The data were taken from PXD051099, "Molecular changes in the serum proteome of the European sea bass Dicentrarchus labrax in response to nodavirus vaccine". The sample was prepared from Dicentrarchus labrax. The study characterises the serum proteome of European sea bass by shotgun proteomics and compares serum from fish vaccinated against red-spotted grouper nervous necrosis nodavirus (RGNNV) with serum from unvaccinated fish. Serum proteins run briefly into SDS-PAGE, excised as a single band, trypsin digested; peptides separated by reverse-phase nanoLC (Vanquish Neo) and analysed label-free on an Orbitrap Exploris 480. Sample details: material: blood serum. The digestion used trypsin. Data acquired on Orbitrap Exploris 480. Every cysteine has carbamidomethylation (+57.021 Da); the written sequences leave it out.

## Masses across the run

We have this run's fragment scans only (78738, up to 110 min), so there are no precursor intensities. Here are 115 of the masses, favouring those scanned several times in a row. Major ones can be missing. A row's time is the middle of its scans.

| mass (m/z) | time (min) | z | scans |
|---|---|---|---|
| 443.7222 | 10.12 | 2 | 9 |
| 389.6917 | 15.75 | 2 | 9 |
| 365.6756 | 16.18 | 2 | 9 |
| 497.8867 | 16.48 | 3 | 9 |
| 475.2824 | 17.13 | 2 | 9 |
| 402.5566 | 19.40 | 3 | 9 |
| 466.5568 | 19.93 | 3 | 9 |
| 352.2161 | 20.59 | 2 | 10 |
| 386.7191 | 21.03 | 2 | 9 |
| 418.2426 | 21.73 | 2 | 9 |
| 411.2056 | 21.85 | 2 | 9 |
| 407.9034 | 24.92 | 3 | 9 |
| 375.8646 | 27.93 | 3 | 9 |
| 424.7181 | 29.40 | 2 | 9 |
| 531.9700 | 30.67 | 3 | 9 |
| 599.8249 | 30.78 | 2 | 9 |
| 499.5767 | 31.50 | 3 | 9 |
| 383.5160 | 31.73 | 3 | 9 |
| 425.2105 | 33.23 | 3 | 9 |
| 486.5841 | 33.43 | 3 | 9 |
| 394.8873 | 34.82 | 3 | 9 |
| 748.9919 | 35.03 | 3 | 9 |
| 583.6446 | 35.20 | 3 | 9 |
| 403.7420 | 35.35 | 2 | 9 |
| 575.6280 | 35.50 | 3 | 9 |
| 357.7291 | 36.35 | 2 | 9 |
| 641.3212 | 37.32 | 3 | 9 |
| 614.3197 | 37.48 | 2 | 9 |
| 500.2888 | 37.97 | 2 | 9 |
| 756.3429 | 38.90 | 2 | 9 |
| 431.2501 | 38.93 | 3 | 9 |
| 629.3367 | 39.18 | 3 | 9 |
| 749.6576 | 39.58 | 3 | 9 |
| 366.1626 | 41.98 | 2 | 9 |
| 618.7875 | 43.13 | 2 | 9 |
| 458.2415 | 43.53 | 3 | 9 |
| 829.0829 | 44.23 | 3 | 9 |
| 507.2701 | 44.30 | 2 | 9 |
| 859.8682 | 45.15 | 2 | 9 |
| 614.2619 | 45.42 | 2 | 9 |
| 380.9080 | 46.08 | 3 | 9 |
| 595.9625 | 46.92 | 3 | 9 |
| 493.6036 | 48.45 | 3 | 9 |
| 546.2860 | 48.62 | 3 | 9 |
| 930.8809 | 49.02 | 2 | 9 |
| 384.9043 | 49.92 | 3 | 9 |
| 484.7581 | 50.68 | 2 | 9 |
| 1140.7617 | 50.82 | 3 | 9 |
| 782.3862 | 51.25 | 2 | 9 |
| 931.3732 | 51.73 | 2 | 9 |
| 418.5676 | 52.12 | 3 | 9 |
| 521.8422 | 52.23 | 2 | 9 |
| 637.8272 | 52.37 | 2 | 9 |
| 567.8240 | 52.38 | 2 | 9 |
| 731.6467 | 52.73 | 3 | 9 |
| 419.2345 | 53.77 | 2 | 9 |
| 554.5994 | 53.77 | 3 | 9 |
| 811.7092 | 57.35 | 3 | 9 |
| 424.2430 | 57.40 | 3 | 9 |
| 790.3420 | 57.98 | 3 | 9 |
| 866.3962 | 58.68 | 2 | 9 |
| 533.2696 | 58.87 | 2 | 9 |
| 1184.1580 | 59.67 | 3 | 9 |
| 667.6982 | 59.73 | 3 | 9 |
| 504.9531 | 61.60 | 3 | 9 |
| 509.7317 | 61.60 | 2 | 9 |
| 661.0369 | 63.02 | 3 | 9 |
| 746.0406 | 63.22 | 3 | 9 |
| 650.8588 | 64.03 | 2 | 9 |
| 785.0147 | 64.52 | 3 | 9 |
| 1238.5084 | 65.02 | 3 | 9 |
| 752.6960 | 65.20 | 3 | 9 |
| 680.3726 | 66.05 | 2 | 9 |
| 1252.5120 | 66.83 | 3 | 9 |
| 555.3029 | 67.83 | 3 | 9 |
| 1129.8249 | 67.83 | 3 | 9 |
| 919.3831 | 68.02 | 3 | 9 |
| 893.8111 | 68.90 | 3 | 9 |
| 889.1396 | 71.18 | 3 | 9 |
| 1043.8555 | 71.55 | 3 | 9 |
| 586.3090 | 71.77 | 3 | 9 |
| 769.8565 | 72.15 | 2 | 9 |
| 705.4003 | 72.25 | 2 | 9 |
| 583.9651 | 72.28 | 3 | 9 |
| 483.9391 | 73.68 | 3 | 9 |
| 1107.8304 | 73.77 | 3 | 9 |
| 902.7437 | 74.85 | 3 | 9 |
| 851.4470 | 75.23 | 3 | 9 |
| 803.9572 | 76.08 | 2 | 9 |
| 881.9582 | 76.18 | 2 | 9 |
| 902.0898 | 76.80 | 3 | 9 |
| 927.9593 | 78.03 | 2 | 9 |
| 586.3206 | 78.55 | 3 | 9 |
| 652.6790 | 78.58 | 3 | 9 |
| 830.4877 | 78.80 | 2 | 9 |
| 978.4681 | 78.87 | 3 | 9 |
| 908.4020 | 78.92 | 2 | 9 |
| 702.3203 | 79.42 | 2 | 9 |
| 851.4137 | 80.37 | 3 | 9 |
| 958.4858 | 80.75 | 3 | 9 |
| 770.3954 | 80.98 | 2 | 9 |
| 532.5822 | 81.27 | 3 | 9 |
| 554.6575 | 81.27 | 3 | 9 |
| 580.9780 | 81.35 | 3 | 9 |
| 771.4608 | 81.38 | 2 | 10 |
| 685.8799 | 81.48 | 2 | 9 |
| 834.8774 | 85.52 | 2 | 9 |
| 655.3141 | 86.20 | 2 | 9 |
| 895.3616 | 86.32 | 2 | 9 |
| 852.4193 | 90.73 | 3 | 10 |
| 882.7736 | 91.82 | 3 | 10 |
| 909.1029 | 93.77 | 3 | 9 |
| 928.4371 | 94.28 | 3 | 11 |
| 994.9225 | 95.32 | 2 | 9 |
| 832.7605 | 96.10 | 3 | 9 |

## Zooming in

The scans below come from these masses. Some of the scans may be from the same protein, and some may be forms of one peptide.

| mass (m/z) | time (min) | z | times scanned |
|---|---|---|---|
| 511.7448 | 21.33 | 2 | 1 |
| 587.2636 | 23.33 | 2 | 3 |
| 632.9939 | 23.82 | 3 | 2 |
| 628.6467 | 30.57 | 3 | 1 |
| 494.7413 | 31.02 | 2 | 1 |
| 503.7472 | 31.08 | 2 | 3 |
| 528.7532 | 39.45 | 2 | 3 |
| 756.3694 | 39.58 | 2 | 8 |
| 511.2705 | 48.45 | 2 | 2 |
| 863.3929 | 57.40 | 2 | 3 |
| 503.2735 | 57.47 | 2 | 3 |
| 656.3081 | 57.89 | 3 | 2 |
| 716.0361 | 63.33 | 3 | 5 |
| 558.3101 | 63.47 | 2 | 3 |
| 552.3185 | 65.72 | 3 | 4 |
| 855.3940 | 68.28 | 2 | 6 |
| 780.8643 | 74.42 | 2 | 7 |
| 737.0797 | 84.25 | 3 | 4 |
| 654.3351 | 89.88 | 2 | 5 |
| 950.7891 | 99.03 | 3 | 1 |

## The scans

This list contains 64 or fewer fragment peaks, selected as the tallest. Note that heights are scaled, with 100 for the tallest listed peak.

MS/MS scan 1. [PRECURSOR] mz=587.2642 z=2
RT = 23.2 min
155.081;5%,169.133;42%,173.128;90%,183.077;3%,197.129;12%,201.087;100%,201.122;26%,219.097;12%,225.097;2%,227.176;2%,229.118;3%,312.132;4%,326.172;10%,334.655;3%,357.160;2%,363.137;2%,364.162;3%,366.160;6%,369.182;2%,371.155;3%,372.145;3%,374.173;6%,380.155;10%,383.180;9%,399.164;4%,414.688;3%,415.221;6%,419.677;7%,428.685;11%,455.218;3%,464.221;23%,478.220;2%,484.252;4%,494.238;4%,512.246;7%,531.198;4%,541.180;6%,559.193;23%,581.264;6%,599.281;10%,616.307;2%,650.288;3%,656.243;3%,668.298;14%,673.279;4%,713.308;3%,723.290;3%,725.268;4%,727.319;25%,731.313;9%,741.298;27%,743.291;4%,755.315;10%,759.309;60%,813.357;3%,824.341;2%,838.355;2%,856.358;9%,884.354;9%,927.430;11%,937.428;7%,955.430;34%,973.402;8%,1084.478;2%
Peak assignments:
219.097  y2
415.221  y4
973.402  y9
201.122  b2
512.246  b5
599.281  b6
759.309  b7
380.155  b7 2+
856.358  b8
428.685  b8 2+
955.430  b9
478.220  b9 2+
1084.478  b10
201.087  y2-H2O
494.238  b5-H2O
581.264  b6-H2O
741.298  b7-H2O
371.155  b7-H2O 2+
838.355  b8-H2O
419.677  b8-H2O 2+
937.428  b9-H2O
173.128  a2
484.252  a5
731.313  a7
927.430  a9
169.133  int. PV-CO
197.129  int. PV
225.097  int. SH
229.118  int. VE
312.132  int. SSH
326.172  int. PVE
357.160  int. CPV
399.164  int. SSHS
Candidates, best first:
1) SISSHSCPVEA - 99%
Source protein: Sex hormone-binding globulin (shbg, Q5MNV9)

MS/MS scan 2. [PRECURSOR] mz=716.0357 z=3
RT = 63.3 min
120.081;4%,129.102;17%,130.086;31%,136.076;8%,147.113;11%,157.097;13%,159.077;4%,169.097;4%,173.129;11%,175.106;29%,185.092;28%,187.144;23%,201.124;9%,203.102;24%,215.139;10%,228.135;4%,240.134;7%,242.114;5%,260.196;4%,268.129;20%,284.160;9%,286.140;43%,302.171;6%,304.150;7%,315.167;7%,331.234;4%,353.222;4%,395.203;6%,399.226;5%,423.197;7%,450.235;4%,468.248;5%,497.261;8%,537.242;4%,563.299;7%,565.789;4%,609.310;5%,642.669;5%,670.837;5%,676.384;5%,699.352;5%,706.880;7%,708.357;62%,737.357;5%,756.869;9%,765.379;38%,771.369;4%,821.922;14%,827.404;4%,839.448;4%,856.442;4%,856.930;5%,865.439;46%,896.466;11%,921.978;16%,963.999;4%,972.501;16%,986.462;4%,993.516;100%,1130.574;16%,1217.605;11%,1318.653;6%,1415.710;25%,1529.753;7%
Peak assignments:
563.299  y4
676.384  y5
839.448  y6
896.466  y7
993.516  y8
497.261  y8 2+
1130.574  y9
565.789  y9 2+
1217.605  y10
609.310  y10 2+
1318.653  y11
1415.710  y12
708.357  y12 2+
1529.753  y13
765.379  y13 2+
821.922  y14 2+
865.439  y15 2+
921.978  y16 2+
972.501  y17 2+
203.102  b2
304.150  b3
699.352  y12-H2O 2+
756.869  y13-NH3 2+
856.930  y15-NH3 2+
963.999  y17-NH3 2+
185.092  b2-H2O
286.140  b3-H2O
399.226  b4-H2O
175.106  a2
173.129  int. LS-CO
187.144  int. TL-CO
201.124  int. LS
215.139  int. TL
228.135  int. IN
284.160  int. TLS-H2O
302.171  int. TLS
315.167  int. SIN
423.197  int. PTSH
136.076  imm. Y
Candidates, best first:
1) TTTLSINPTSHPGYLTTWR - 99%
Source protein: Sex hormone-binding globulin (shbg, Q5MNV9)

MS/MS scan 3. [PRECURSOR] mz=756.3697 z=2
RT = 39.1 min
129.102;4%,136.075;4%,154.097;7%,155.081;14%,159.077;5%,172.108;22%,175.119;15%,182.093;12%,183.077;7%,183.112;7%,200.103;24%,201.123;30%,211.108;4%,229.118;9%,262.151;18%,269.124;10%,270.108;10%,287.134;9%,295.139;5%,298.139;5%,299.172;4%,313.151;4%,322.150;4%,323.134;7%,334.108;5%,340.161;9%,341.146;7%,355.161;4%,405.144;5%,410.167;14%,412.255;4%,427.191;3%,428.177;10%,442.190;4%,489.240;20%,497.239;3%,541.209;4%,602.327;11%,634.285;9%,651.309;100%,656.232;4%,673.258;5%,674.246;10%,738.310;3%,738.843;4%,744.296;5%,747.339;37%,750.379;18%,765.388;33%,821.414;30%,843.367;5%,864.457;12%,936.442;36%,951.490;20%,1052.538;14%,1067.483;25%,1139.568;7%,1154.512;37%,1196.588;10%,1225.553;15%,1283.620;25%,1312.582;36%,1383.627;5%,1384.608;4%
Peak assignments:
175.119  y1
489.240  y4
602.327  y5
765.388  y6
864.457  y7
951.490  y8
1052.538  y9
1139.568  y10
1196.588  y11
1283.620  y12
229.118  b2
287.134  y2-NH3
211.108  b2-H2O
298.139  b3-H2O
355.161  b4-H2O
442.190  b5-H2O
201.123  a2
299.172  int. LGQ
136.075  imm. Y
Candidates, best first:
1) EVSGSTSVYLGQER - 99%
Source protein: Sex hormone-binding globulin (shbg, Q5MNV9)

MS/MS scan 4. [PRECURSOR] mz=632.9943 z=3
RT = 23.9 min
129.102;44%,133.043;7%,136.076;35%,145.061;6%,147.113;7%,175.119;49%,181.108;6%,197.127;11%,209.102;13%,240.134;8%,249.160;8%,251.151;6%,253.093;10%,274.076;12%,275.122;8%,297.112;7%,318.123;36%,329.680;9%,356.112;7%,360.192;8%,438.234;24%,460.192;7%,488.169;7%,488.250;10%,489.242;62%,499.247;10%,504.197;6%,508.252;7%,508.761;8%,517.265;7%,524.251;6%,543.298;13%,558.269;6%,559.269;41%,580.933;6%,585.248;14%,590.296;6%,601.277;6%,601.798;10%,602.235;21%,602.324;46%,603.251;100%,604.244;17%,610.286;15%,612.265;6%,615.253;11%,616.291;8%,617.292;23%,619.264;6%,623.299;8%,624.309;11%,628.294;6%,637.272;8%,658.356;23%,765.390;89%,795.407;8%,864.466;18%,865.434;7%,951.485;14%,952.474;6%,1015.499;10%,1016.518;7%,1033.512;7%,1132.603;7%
Compared with scan 3, this peptide measures about 385.24 Da heavier. Shared peaks include scan 3's y1, y4, y5, y6, y7 and y8.
Peak assignments:
175.119  y1
489.242  y4
602.324  y5
765.390  y6
864.466  y7
951.485  y8
1033.512  b10
517.265  b10 2+
1132.603  b11
590.296  y11-NH3 2+
240.134  b2-H2O
1015.499  b10-H2O
508.252  b10-H2O 2+
136.076  imm. Y
Candidates, best first:
1) EKKEVSGSTSVYLGQER - 90%
Source protein: Sex hormone-binding globulin (shbg, Q5MNV9)

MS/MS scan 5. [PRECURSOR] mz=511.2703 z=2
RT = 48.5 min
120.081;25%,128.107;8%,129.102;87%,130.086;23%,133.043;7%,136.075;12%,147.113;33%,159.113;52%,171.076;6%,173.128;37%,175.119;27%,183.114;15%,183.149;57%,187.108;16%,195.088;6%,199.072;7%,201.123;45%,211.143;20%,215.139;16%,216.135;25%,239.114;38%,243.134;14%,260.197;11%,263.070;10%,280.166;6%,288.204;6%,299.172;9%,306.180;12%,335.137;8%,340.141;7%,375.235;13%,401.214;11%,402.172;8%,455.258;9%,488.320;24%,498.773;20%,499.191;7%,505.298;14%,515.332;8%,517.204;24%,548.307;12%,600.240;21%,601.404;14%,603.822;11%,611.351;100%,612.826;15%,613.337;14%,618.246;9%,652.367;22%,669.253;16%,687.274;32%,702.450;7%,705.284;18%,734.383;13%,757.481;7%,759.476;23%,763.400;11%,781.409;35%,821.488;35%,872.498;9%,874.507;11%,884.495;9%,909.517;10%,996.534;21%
Peak assignments:
175.119  y1
288.204  y2
375.235  y3
488.320  y4
601.404  y5
702.450  y6
759.476  y7
874.507  y8
263.070  b2
199.072  b2-CH4SO
Candidates, best first:
1) M(ox)DGTILSIR - 90%
Source protein: Sex hormone-binding globulin (shbg, Q5MNV9)

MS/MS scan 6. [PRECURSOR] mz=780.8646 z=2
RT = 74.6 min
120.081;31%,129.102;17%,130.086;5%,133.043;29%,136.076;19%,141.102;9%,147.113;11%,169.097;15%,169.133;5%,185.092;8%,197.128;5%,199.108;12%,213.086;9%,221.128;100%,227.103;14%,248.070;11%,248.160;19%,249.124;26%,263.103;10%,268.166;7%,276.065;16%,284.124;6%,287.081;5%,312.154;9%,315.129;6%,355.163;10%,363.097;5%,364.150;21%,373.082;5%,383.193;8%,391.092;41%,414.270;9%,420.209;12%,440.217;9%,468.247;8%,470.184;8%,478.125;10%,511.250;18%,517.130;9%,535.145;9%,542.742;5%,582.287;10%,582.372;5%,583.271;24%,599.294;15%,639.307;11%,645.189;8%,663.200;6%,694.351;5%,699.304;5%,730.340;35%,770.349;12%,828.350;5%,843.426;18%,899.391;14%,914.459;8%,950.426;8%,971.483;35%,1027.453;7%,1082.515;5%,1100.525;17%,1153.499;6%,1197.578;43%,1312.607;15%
Peak assignments:
147.113  y1
248.160  y2
420.209  y4
583.271  y5
730.340  y6
843.426  y7
914.459  y8
971.483  y9
1100.525  y10
1197.578  y11
599.294  y11 2+
1312.607  y12
249.124  b2
364.150  b3
129.102  y1-H2O
130.086  y1-NH3
1082.515  y10-H2O
221.128  a2
185.092  int. DP-CO
199.108  int. PE-CO
213.086  int. DP
227.103  int. PE
263.103  int. FD
284.124  int. PEG
355.163  int. PEGA
468.247  int. PEGAI
120.081  imm. F
136.076  imm. Y
Candidates, best first:
1) TFDPEGAIFYGDTK - 99%
Source protein: Sex hormone-binding globulin (shbg, Q5MNV9)

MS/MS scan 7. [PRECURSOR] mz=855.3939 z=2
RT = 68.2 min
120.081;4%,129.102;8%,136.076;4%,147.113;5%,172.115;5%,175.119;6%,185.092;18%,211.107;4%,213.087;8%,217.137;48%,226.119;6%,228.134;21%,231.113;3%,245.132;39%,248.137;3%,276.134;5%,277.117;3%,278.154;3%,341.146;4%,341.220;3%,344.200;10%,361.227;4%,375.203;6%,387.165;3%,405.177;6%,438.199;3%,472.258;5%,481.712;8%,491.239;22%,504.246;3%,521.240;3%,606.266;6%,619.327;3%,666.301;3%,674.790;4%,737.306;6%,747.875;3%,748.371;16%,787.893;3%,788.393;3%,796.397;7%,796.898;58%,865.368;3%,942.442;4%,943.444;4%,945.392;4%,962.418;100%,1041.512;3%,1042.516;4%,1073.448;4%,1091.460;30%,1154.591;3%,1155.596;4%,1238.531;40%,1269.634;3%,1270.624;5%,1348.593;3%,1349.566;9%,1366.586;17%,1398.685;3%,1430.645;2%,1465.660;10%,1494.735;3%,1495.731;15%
Peak assignments:
175.119  y1
491.239  y4
606.266  y5
737.306  y6
865.368  y7
962.418  y8
481.712  y8 2+
1091.460  y9
1238.531  y10
1366.586  y11
1465.660  y12
245.132  b2
344.200  b3
472.258  b4
619.327  b5
748.371  b6
945.392  y8-NH3
1073.448  y9-H2O
1349.566  y11-NH3
674.790  y11-H2O 2+
217.137  a2
226.119  int. PQ
228.134  int. VQ
248.137  int. QF-CO
276.134  int. QF
277.117  int. FE
341.220  int. IVQ
375.203  int. VQF
387.165  int. QFE-H2O
405.177  int. QFE
504.246  int. VQFE
120.081  imm. F
Candidates, best first:
1) MIVQFEPQMDGCVR - 99%
Source protein: Sex hormone-binding globulin (shbg, Q5MNV9)

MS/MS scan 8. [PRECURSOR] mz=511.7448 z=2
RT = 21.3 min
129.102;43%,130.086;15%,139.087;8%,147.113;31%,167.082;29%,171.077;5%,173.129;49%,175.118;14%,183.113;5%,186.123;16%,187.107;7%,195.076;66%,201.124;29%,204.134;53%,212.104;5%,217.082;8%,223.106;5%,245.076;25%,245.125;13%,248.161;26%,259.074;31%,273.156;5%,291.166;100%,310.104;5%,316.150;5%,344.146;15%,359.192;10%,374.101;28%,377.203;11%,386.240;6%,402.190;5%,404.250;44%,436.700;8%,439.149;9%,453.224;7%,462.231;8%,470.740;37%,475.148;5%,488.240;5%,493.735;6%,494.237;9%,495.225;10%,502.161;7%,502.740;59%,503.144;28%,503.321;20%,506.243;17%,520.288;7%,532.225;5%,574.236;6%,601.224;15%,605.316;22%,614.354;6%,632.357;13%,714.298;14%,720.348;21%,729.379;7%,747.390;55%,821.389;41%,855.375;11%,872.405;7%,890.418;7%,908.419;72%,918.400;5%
Peak assignments:
147.113  y1
204.134  y2
291.166  y3
404.250  y4
503.321  y5
632.357  y6
747.390  y7
129.102  y1-H2O
130.086  y1-NH3
186.123  y2-H2O
187.107  y2-NH3
273.156  y3-H2O
386.240  y4-H2O
614.354  y6-H2O
729.379  y7-H2O
212.104  b2-CH4SO
259.074  b2-NH3
374.101  b3-NH3
502.161  b4-H2O
503.144  b4-NH3
601.224  b5-H2O
502.740  precursor-H2O 2+
173.129  int. LS-CO
183.113  int. LS-H2O
201.124  int. LS
217.082  int. DE-CO
245.076  int. DE
344.146  int. DEV
Candidates, best first:
1) QM(ox)DEVLSGK - 99%
Source protein: Sex hormone-binding globulin (shbg, Q5MNV9)

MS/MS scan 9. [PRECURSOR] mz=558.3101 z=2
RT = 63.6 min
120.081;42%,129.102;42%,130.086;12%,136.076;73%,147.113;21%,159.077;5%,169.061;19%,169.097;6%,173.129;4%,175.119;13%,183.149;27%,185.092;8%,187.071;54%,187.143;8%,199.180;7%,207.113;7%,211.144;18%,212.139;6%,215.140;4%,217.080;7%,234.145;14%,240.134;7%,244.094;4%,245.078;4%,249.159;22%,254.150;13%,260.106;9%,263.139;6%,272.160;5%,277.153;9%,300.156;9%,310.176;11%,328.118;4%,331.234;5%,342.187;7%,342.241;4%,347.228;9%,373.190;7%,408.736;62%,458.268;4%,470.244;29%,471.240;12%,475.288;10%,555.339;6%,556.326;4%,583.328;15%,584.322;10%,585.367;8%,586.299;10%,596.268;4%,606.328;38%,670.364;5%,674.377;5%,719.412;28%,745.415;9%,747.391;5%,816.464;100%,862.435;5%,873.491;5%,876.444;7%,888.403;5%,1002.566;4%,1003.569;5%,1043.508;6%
Peak assignments:
147.113  y1
234.145  y2
347.228  y3
475.288  y4
606.328  y5
719.412  y6
816.464  y7
408.736  y7 2+
187.071  b2
300.156  b3
129.102  y1-H2O
130.086  y1-NH3
169.061  b2-H2O
159.077  a2
272.160  a3
183.149  int. IP-CO
211.144  int. IP
260.106  int. MQ
342.187  int. PLM
373.190  int. LMQ
470.244  int. PLMQ
583.328  int. PLMQI
Candidates, best first:
1) EGIPLMQISK - 99%
Source protein: Sex hormone-binding globulin (shbg, Q5MNV9)

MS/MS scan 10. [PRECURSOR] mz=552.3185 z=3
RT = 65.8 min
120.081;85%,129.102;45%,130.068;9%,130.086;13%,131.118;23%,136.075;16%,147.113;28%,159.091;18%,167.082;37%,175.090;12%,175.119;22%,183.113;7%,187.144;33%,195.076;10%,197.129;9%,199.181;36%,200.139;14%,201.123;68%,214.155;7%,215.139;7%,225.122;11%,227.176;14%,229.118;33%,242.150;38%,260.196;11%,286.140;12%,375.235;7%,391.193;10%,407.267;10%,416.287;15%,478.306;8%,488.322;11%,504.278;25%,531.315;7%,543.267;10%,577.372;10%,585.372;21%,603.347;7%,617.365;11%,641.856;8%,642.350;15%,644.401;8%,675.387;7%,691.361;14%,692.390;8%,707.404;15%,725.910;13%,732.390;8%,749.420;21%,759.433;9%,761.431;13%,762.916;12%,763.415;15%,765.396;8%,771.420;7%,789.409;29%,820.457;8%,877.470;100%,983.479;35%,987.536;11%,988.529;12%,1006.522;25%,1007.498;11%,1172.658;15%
Peak assignments:
147.113  y1
416.287  y4
531.315  y5
644.401  y6
759.433  y7
987.536  y9
1172.658  y11
707.404  y13 2+
242.150  b2
129.102  y1-H2O
130.086  y1-NH3
641.856  y12-H2O 2+
642.350  y12-NH3 2+
762.916  y14-NH3 2+
225.122  b2-NH3
214.155  a2
763.415  y14-NH3 2+ isotope
Candidates, best first:
1) IQIQGKDLDLDLGVK - 99%
Source protein: Sex hormone-binding globulin (shbg, Q5MNV9)

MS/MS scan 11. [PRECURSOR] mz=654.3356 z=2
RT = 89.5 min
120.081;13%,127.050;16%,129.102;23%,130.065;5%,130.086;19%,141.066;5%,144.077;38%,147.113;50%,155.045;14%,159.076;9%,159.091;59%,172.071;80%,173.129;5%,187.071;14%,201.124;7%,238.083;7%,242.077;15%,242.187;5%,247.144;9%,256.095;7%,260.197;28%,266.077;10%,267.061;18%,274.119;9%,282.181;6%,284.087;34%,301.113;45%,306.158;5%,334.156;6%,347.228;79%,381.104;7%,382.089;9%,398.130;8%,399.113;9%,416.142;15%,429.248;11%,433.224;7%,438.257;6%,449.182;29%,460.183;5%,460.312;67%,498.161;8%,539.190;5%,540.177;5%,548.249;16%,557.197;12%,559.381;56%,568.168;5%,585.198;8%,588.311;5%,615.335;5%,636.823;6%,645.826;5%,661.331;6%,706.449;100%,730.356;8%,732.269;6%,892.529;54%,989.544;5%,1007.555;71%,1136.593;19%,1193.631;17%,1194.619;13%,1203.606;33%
Peak assignments:
147.113  y1
260.197  y2
347.228  y3
460.312  y4
559.381  y5
706.449  y6
892.529  y7
1007.555  y8
1136.593  y9
172.071  b2
301.113  b3
416.142  b4
129.102  y1-H2O
130.086  y1-NH3
242.187  y2-H2O
438.257  y7-NH3 2+
989.544  y8-H2O
588.311  y10-H2O 2+
155.045  b2-NH3
284.087  b3-NH3
398.130  b4-H2O
399.113  b4-NH3
585.198  b5-NH3
144.077  a2
645.826  precursor-NH3 2+
159.076  int. GE-CO
173.129  int. LS-CO
187.071  int. GE
201.124  int. LS
247.144  int. FV
306.158  int. WF-CO
334.156  int. WF
433.224  int. WFV
449.182  int. DWF
548.249  int. DWFV
120.081  imm. F
159.091  imm. W
Candidates, best first:
1) NGEDWFVLSLK - 99%
Source protein: Sex hormone-binding globulin (shbg, Q5MNV9)

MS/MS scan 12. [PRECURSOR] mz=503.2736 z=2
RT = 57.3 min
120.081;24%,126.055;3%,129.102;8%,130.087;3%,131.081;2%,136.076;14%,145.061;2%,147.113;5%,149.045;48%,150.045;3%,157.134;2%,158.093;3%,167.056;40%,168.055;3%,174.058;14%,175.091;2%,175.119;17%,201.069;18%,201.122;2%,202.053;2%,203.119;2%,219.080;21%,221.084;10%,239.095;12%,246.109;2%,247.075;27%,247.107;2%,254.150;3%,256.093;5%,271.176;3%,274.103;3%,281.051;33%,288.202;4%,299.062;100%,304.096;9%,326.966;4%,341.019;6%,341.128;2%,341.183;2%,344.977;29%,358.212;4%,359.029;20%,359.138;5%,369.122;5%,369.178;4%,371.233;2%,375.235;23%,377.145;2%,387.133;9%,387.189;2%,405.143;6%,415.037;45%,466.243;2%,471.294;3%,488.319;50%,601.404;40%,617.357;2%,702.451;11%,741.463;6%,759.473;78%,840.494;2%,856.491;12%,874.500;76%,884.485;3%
Relative to scan 5, this peptide measures about 15.99 Da lighter. The peaks in common include that scan's y1, y2, y3, y4, y5, y6, y7 and y8. Moved by the same mass: scan 5's b2 to 247.075.
Peak assignments:
175.119  y1
288.202  y2
375.235  y3
488.319  y4
601.404  y5
702.451  y6
759.473  y7
874.500  y8
247.075  b2
304.096  b3
405.143  b4
158.093  y1-NH3
271.176  y2-NH3
358.212  y3-NH3
471.294  y4-NH3
741.463  y7-H2O
371.233  y7-H2O 2+
856.491  y8-H2O
387.133  b4-H2O
219.080  a2
201.122  int. LS
256.093  int. DGT-H2O
274.103  int. DGT
387.189  int. DGTI
Candidates, best first:
1) MDGTILSIR - 99%
Source protein: Sex hormone-binding globulin (shbg, Q5MNV9)

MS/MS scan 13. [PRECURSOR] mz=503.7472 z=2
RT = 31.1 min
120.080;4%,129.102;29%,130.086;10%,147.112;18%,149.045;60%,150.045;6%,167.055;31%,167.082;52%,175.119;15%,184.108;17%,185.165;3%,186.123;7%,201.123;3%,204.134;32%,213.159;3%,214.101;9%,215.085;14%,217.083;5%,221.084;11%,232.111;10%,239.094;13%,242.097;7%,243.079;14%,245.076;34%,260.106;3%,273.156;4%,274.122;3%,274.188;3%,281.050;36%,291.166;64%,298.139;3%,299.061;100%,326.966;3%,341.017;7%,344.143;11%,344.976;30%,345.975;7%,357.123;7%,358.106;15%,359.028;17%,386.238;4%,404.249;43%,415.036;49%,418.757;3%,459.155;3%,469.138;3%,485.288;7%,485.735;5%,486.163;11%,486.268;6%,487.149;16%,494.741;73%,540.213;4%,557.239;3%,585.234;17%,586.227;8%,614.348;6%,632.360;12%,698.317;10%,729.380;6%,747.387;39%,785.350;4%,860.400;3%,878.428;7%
Against scan 8, the neutral mass is about 16.00 Da lighter. The peaks in common include scan 8's y1, y2, y3, y4, y6 and y7.
Peak assignments:
147.112  y1
204.134  y2
291.166  y3
404.249  y4
632.360  y6
747.387  y7
878.428  y8
260.106  b2
129.102  y1-H2O
130.086  y1-NH3
186.123  y2-H2O
273.156  y3-H2O
386.238  y4-H2O
614.348  y6-H2O
729.380  y7-H2O
242.097  b2-H2O
243.079  b2-NH3
357.123  b3-H2O
358.106  b3-NH3
486.163  b4-H2O
487.149  b4-NH3
585.234  b5-H2O
698.317  b6-H2O
785.350  b7-H2O
232.111  a2
494.741  precursor-H2O 2+
185.165  int. VL-CO
201.123  int. LS
213.159  int. VL
217.083  int. DE-CO
245.076  int. DE
344.143  int. DEV
Candidates, best first:
1) QMDEVLSGK - 99%
Source protein: Sex hormone-binding globulin (shbg, Q5MNV9)

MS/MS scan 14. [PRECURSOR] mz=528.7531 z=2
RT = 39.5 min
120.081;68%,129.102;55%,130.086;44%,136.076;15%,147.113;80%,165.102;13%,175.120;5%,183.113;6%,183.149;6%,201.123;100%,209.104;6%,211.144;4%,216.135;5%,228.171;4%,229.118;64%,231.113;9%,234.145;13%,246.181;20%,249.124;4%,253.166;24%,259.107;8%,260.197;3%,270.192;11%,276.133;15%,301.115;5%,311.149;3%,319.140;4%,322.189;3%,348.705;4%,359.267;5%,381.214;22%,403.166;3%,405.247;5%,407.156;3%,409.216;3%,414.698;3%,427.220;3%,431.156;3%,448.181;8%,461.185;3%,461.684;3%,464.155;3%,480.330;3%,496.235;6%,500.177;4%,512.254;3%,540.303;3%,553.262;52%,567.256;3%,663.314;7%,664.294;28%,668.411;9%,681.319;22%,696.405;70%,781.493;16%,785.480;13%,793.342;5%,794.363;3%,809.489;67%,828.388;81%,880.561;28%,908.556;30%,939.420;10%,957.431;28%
Peak assignments:
147.113  y1
234.145  y2
381.214  y3
496.235  y4
553.262  y5
681.319  y6
828.388  y7
414.698  y7 2+
957.431  y8
229.118  b2
129.102  y1-H2O
130.086  y1-NH3
216.135  y2-H2O
663.314  y6-H2O
664.294  y6-NH3
939.420  y8-H2O
201.123  a2
276.133  int. FQ
301.115  int. QGD
407.156  int. GDFS
448.181  int. FQGD
120.081  imm. F
Candidates, best first:
1) VEFQGDFSK - 99%
Source protein: Sex hormone-binding globulin (shbg, Q5MNV9)

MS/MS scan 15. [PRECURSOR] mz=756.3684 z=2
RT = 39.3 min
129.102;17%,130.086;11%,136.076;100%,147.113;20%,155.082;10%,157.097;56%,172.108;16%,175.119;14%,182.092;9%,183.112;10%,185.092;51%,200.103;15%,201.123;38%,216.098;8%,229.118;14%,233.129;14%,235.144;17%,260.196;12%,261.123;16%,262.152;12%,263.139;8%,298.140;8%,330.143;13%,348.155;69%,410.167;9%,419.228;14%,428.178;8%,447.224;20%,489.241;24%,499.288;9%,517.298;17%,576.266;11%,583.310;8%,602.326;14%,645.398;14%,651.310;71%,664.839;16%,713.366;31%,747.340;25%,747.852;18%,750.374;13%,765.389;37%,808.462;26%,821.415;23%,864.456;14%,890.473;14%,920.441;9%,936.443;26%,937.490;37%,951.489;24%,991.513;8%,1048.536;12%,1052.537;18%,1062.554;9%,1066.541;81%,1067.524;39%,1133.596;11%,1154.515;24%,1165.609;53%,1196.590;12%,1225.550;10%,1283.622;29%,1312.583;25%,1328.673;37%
The same precursor as scan 3 and at about the same time. Shared peaks include scan 3's y4, y5, y6, y7, y8, y9, y11 and y12.
Peak assignments:
175.119  y1
489.241  y4
602.326  y5
765.389  y6
864.456  y7
951.489  y8
1052.537  y9
1196.590  y11
1283.622  y12
229.118  b2
298.140  b3-H2O
201.123  a2
747.852  precursor-NH3 2+
136.076  imm. Y
Candidates, best first:
1) EVSGSTSVYLGQER - 99%
Source protein: Sex hormone-binding globulin (shbg, Q5MNV9)

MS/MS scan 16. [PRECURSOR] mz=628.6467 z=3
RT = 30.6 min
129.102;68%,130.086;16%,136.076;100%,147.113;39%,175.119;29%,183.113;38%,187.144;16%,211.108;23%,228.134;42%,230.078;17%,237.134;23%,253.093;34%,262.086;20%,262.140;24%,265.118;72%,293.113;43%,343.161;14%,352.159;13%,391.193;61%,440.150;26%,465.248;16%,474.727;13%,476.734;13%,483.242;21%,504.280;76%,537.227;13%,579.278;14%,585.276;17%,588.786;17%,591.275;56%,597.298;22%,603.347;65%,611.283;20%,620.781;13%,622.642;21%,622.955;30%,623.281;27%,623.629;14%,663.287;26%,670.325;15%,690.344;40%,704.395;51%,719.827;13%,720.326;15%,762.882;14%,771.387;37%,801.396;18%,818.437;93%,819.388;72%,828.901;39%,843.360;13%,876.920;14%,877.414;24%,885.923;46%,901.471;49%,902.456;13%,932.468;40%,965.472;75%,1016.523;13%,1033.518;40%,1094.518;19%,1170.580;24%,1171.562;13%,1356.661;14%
Peak assignments:
147.113  y1
262.140  y2
591.275  y5
690.344  y6
819.388  y7
932.468  y8
1033.518  y9
1170.580  y10
1356.661  y11
771.387  y13 2+
828.901  y14 2+
885.923  y15 2+
228.134  b2
343.161  b3
476.734  b8 2+
129.102  y1-H2O
130.086  y1-NH3
670.325  y11-NH3 2+
762.882  y13-NH3 2+
876.920  y15-H2O 2+
877.414  y15-NH3 2+
211.108  b2-NH3
588.786  b10-H2O 2+
622.642  precursor-H2O 3+
Candidates, best first:
1) LNDGKWHTLEVSNQDK - 99%
Source protein: Sex hormone-binding globulin (shbg, Q5MNV9)

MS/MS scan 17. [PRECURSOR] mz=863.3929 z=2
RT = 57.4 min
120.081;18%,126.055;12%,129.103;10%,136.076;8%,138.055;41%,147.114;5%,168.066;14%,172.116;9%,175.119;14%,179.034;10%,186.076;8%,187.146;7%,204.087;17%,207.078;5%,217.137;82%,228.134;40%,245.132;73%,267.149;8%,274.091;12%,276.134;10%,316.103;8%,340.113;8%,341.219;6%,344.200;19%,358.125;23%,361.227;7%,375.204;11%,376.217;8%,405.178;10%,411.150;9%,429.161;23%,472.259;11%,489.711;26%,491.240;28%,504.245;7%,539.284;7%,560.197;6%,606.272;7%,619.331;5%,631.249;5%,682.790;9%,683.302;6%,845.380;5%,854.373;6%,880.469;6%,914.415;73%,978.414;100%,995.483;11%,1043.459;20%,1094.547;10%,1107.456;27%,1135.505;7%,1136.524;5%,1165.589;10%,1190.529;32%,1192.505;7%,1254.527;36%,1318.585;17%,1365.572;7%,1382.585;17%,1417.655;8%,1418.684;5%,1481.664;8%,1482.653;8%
Relative to scan 7, the neutral mass is about 16.00 Da heavier. The peaks in common include scan 7's b2, b3, b4, b5, y1, y4 and y5. Moved by the same mass, divided by the ion's charge: scan 7's y8 to 978.414, y8 2+ to 489.711, y9 to 1107.456, y10 to 1254.527, y11 to 1382.585.
Peak assignments:
175.119  y1
491.240  y4
606.272  y5
978.414  y8
489.711  y8 2+
1107.456  y9
1254.527  y10
1382.585  y11
1481.664  y12
245.132  b2
344.200  b3
472.259  b4
619.331  b5
914.415  y8-CH4SO
1043.459  y9-CH4SO
1190.529  y10-CH4SO
1318.585  y11-CH4SO
682.790  y11-H2O 2+
1417.655  y12-CH4SO
217.137  a2
228.134  int. VQ
276.134  int. QF
341.219  int. IVQ
375.204  int. VQF
405.178  int. QFE
504.245  int. VQFE
120.081  imm. F
Candidates, best first:
1) MIVQFEPQM(ox)DGCVR - 99%
Source protein: Sex hormone-binding globulin (shbg, Q5MNV9)

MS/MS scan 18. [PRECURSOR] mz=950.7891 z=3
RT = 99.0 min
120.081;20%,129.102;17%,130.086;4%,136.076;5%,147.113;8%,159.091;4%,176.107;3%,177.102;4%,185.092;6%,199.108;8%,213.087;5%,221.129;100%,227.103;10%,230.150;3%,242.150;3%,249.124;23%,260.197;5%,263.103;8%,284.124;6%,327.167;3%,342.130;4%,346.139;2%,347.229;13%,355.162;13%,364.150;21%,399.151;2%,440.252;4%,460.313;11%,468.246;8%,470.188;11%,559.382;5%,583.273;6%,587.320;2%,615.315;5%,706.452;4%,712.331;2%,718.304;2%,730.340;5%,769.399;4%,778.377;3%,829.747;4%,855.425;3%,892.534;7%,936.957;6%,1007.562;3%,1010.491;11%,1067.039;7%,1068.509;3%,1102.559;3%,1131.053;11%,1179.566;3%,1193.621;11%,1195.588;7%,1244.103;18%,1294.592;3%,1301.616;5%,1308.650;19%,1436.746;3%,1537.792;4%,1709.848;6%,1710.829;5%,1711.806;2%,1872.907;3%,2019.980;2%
Compared with scan 6, the neutral mass is about 1289.63 Da heavier. The peaks in common include scan 6's b2, b3 and y1. Moved by the same mass, divided by the ion's charge: that scan's y2 to 1537.792 (y13 here), y4 to 1709.848 (y15 here), y5 to 1872.907 (y16 here), y6 to 2019.980 (y17 here), y11 2+ to 1244.103 (y22 2+ here).
Peak assignments:
147.113  y1
260.197  y2
347.229  y3
460.313  y4
559.382  y5
706.452  y6
892.534  y7
1007.562  y8
1193.621  y10
1308.650  y11
1436.746  y12
1537.792  y13
769.399  y13 2+
1709.848  y15
855.425  y15 2+
1872.907  y16
936.957  y16 2+
2019.980  y17
1010.491  y17 2+
1067.039  y18 2+
1102.559  y19 2+
1131.053  y20 2+
1195.588  y21 2+
1244.103  y22 2+
829.747  y22 3+
1301.616  y23 2+
249.124  b2
364.150  b3
718.304  b7
129.102  y1-H2O
130.086  y1-NH3
346.139  b3-H2O
221.129  a2
185.092  int. DP-CO
199.108  int. PE-CO
213.087  int. DP
227.103  int. PE
230.150  int. TK
242.150  int. GAI
263.103  int. FD
284.124  int. PEG
342.130  int. DPE
355.162  int. PEGA
399.151  int. DPEG
468.246  int. PEGAI
615.315  int. PEGAIF
120.081  imm. F
136.076  imm. Y
159.091  imm. W
Candidates, best first:
1) TFDPEGAIFYGDTKN(deam)GEDWFVLSLK - 99%
Source protein: Sex hormone-binding globulin (shbg, Q5MNV9)

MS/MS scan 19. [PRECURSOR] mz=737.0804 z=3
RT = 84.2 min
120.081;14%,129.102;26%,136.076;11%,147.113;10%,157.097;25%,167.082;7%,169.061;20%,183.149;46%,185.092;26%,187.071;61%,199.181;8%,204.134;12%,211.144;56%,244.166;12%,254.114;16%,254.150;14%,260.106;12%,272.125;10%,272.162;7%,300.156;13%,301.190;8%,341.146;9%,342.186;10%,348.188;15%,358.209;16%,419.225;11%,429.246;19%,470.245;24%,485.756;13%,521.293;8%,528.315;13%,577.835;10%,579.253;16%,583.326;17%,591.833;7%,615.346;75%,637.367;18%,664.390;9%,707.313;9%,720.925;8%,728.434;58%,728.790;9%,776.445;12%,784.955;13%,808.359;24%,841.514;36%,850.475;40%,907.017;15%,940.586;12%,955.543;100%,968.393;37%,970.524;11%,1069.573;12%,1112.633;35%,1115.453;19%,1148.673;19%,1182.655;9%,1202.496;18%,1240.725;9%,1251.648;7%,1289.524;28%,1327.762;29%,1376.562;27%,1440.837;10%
Against scan 9, this peptide measures about 1093.61 Da heavier. Recurring here: that scan's b2, b3 and y1. Moved by the same mass, divided by the ion's charge: scan 9's y2 to 1327.762 (y14 here), y3 to 1440.837 (y15 here), y7 2+ to 955.543 (y19 2+ here).
Peak assignments:
147.113  y1
244.166  y2
301.190  y3
358.209  y4
429.246  y5
528.315  y6
615.346  y7
728.434  y8
841.514  y9
940.586  y10
1112.633  y12
1240.725  y13
1327.762  y14
664.390  y14 2+
1440.837  y15
720.925  y15 2+
784.955  y16 2+
850.475  y17 2+
907.017  y18 2+
955.543  y19 2+
637.367  y19 3+
187.071  b2
300.156  b3
129.102  y1-H2O
776.445  y16-NH3 2+
169.061  b2-H2O
1251.648  b12-H2O
272.162  a3
183.149  int. IP-CO
211.144  int. IP
260.106  int. MQ
272.125  int. GDV
342.186  int. PLM
470.245  int. PLMQ
583.326  int. PLMQI
Candidates, best first:
1) EGIPLMQISKGDVLISVAGGPK - 99%
Source protein: Sex hormone-binding globulin (shbg, Q5MNV9)

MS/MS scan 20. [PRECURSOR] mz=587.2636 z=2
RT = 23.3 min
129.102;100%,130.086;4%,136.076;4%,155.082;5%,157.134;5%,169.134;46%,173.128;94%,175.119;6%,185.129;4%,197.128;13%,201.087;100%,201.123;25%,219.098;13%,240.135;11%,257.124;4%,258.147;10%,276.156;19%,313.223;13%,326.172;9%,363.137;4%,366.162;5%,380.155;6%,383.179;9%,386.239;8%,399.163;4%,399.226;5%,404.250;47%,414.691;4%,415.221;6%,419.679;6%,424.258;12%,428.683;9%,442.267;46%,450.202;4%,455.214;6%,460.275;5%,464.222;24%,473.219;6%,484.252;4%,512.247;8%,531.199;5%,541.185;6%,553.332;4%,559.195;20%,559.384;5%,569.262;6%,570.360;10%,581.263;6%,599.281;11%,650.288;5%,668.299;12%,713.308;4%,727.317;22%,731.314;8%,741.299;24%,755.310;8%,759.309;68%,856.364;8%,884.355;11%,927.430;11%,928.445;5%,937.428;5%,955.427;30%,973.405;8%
The same precursor as scan 1 and at about the same time. Recurring here: scan 1's b7, b7 2+, b8, b8 2+, b9, y2, y4 and y9.
Peak assignments:
219.098  y2
415.221  y4
973.405  y9
201.123  b2
512.247  b5
599.281  b6
759.309  b7
380.155  b7 2+
856.364  b8
428.683  b8 2+
955.427  b9
201.087  y2-H2O
581.263  b6-H2O
741.299  b7-H2O
419.679  b8-H2O 2+
937.428  b9-H2O
173.128  a2
484.252  a5
731.314  a7
927.430  a9
169.134  int. PV-CO
197.128  int. PV
326.172  int. PVE
399.163  int. SSHS
Candidates, best first:
1) SISSHSCPVEA - 99%
Source protein: Sex hormone-binding globulin (shbg, Q5MNV9)

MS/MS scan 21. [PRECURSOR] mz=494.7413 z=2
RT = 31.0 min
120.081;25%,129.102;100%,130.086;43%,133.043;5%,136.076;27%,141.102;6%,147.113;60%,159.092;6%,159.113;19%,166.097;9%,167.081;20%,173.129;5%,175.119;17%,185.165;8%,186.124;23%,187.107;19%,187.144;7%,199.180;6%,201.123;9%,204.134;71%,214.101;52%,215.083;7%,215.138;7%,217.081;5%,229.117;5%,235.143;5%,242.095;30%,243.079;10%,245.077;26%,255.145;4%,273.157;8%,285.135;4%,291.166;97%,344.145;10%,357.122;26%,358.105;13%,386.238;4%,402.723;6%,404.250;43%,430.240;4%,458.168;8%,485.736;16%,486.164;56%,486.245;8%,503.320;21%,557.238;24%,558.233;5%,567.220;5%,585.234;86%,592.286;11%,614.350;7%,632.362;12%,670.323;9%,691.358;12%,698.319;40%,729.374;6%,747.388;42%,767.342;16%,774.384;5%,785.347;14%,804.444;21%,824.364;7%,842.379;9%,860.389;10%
Relative to scan 13, this peptide measures about 18.01 Da lighter. Recurring here: that scan's y1, y2, y3, y4 and y6. Moved by the same mass: that scan's y7 to 729.374.
Peak assignments:
147.113  y1
204.134  y2
291.166  y3
404.250  y4
503.320  y5
632.362  y6
729.374  y7
357.122  b3
486.164  b4
585.234  b5
698.319  b6
785.347  b7
129.102  y1-H2O
130.086  y1-NH3
186.124  y2-H2O
187.107  y2-NH3
273.157  y3-H2O
386.238  y4-H2O
614.350  y6-H2O
242.095  b2-H2O
243.079  b2-NH3
567.220  b5-H2O
767.342  b7-H2O
824.364  b8-H2O
458.168  a4
557.238  a5
670.323  a6
485.736  precursor-H2O 2+
173.129  int. LS-CO
201.123  int. LS
229.117  int. EV
358.105  int. MD(-h2o)E
Candidates, best first:
1) QMD(-h2o)EVLSGK - 55%
2) QMDE(-h2o)VLSGK - 15%
Source protein: Sex hormone-binding globulin (shbg, Q5MNV9), if the peptide is right

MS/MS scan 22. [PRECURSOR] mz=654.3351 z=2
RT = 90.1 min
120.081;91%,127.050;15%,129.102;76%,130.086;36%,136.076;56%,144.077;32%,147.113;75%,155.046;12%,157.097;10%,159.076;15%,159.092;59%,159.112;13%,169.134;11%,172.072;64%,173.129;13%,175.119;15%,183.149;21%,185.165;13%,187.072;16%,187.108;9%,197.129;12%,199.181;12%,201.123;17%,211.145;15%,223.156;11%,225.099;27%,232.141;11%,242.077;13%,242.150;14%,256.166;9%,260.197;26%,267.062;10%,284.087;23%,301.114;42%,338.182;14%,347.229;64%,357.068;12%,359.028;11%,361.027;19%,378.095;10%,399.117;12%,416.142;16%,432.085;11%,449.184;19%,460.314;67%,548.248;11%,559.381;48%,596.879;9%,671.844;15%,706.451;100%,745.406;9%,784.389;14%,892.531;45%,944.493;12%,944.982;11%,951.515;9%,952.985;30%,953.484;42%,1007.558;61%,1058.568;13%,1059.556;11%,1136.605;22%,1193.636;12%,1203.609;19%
Same precursor as scan 11. The peaks in common include that scan's y2, y3, y4, y5, y6, y7, y8 and y9.
Peak assignments:
147.113  y1
260.197  y2
347.229  y3
460.314  y4
559.381  y5
706.451  y6
892.531  y7
1007.558  y8
1136.605  y9
172.072  b2
301.114  b3
416.142  b4
129.102  y1-H2O
130.086  y1-NH3
155.046  b2-NH3
284.087  b3-NH3
399.117  b4-NH3
144.077  a2
159.076  int. GE-CO
173.129  int. LS-CO
187.072  int. GE
201.123  int. LS
449.184  int. DWF
548.248  int. DWFV
120.081  imm. F
159.092  imm. W
Candidates, best first:
1) NGEDWFVLSLK - 99%
Source protein: Sex hormone-binding globulin (shbg, Q5MNV9)

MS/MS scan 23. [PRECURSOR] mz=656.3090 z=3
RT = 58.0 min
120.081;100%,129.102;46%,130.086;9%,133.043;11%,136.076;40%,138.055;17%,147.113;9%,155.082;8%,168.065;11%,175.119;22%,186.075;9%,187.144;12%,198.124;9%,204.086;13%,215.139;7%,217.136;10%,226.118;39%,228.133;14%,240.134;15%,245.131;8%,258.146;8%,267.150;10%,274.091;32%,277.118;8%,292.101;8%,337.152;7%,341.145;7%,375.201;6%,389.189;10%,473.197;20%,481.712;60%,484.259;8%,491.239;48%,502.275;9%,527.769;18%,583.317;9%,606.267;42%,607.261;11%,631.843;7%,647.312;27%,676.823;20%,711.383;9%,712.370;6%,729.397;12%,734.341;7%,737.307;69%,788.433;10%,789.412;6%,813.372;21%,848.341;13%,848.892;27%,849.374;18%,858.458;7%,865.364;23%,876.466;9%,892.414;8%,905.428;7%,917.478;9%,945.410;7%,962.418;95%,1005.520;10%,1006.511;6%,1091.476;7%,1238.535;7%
Compared with scan 7, the neutral mass is about 257.13 Da heavier. Recurring here: that scan's y4, y5, y6, y7, y8, y8 2+, y9 and y10. Moved by the same mass: scan 7's b2 to 502.275 (b4 here), b4 to 729.397 (b6 here), b5 to 876.466 (b7 here), b6 to 1005.520 (b8 here).
Peak assignments:
175.119  y1
491.239  y4
606.267  y5
737.307  y6
865.364  y7
962.418  y8
481.712  y8 2+
1091.476  y9
1238.535  y10
258.146  b2
389.189  b3
502.275  b4
729.397  b6
876.466  b7
1005.520  b8
848.341  y7-NH3
473.197  y8-NH3 2+
240.134  b2-H2O
484.259  b4-H2O
711.383  b6-H2O
712.370  b6-NH3
858.458  b7-H2O
198.124  int. PQ-CO
217.136  int. MI-CO
226.118  int. PQ
228.133  int. VQ
245.131  int. MI
277.118  int. FE
375.201  int. VQF
120.081  imm. F
133.043  imm. C(cam)
Candidates, best first:
1) EKMIVQFEPQMDGCVR - 99%
Source protein: Sex hormone-binding globulin (shbg, Q5MNV9)

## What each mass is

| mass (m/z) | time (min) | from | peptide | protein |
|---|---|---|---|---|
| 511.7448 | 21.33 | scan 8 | QM(ox)DEVLSGK | shbg |
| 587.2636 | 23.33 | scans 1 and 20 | SISSHSCPVEA | shbg |
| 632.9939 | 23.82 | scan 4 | EKKEVSGSTSVYLGQER | shbg |
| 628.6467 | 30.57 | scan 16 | LNDGKWHTLEVSNQDK | shbg |
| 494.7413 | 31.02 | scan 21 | QMD(-h2o)EVLSGK (uncertain) | shbg, if the peptide is right |
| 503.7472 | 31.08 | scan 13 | QMDEVLSGK | shbg |
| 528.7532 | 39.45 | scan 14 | VEFQGDFSK | shbg |
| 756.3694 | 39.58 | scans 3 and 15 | EVSGSTSVYLGQER | shbg |
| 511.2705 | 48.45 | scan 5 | M(ox)DGTILSIR | shbg |
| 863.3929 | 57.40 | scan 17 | MIVQFEPQM(ox)DGCVR | shbg |
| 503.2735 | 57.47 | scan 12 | MDGTILSIR | shbg |
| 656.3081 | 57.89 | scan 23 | EKMIVQFEPQMDGCVR | shbg |
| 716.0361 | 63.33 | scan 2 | TTTLSINPTSHPGYLTTWR | shbg |
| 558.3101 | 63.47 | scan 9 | EGIPLMQISK | shbg |
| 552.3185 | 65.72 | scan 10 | IQIQGKDLDLDLGVK | shbg |
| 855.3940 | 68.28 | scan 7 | MIVQFEPQMDGCVR | shbg |
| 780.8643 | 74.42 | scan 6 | TFDPEGAIFYGDTK | shbg |
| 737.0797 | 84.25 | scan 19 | EGIPLMQISKGDVLISVAGGPK | shbg |
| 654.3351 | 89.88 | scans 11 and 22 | NGEDWFVLSLK | shbg |
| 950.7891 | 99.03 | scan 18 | TFDPEGAIFYGDTKN(deam)GEDWFVLSLK | shbg |

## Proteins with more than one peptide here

- Scans 1, 2, 3, 4, 5, 6, 7, 8, 9, 10, 11, 12, 13, 14, 15, 16, 17, 18, 19, 20, 22 and 23: 16 peptides of Sex hormone-binding globulin (shbg, Q5MNV9). These scans cover residues 33-49, 76-138, 158-166, 179-194, 248-265, 322-340, 369-383 and 386-396 of its 396 residues. Scan 21 may belong here too.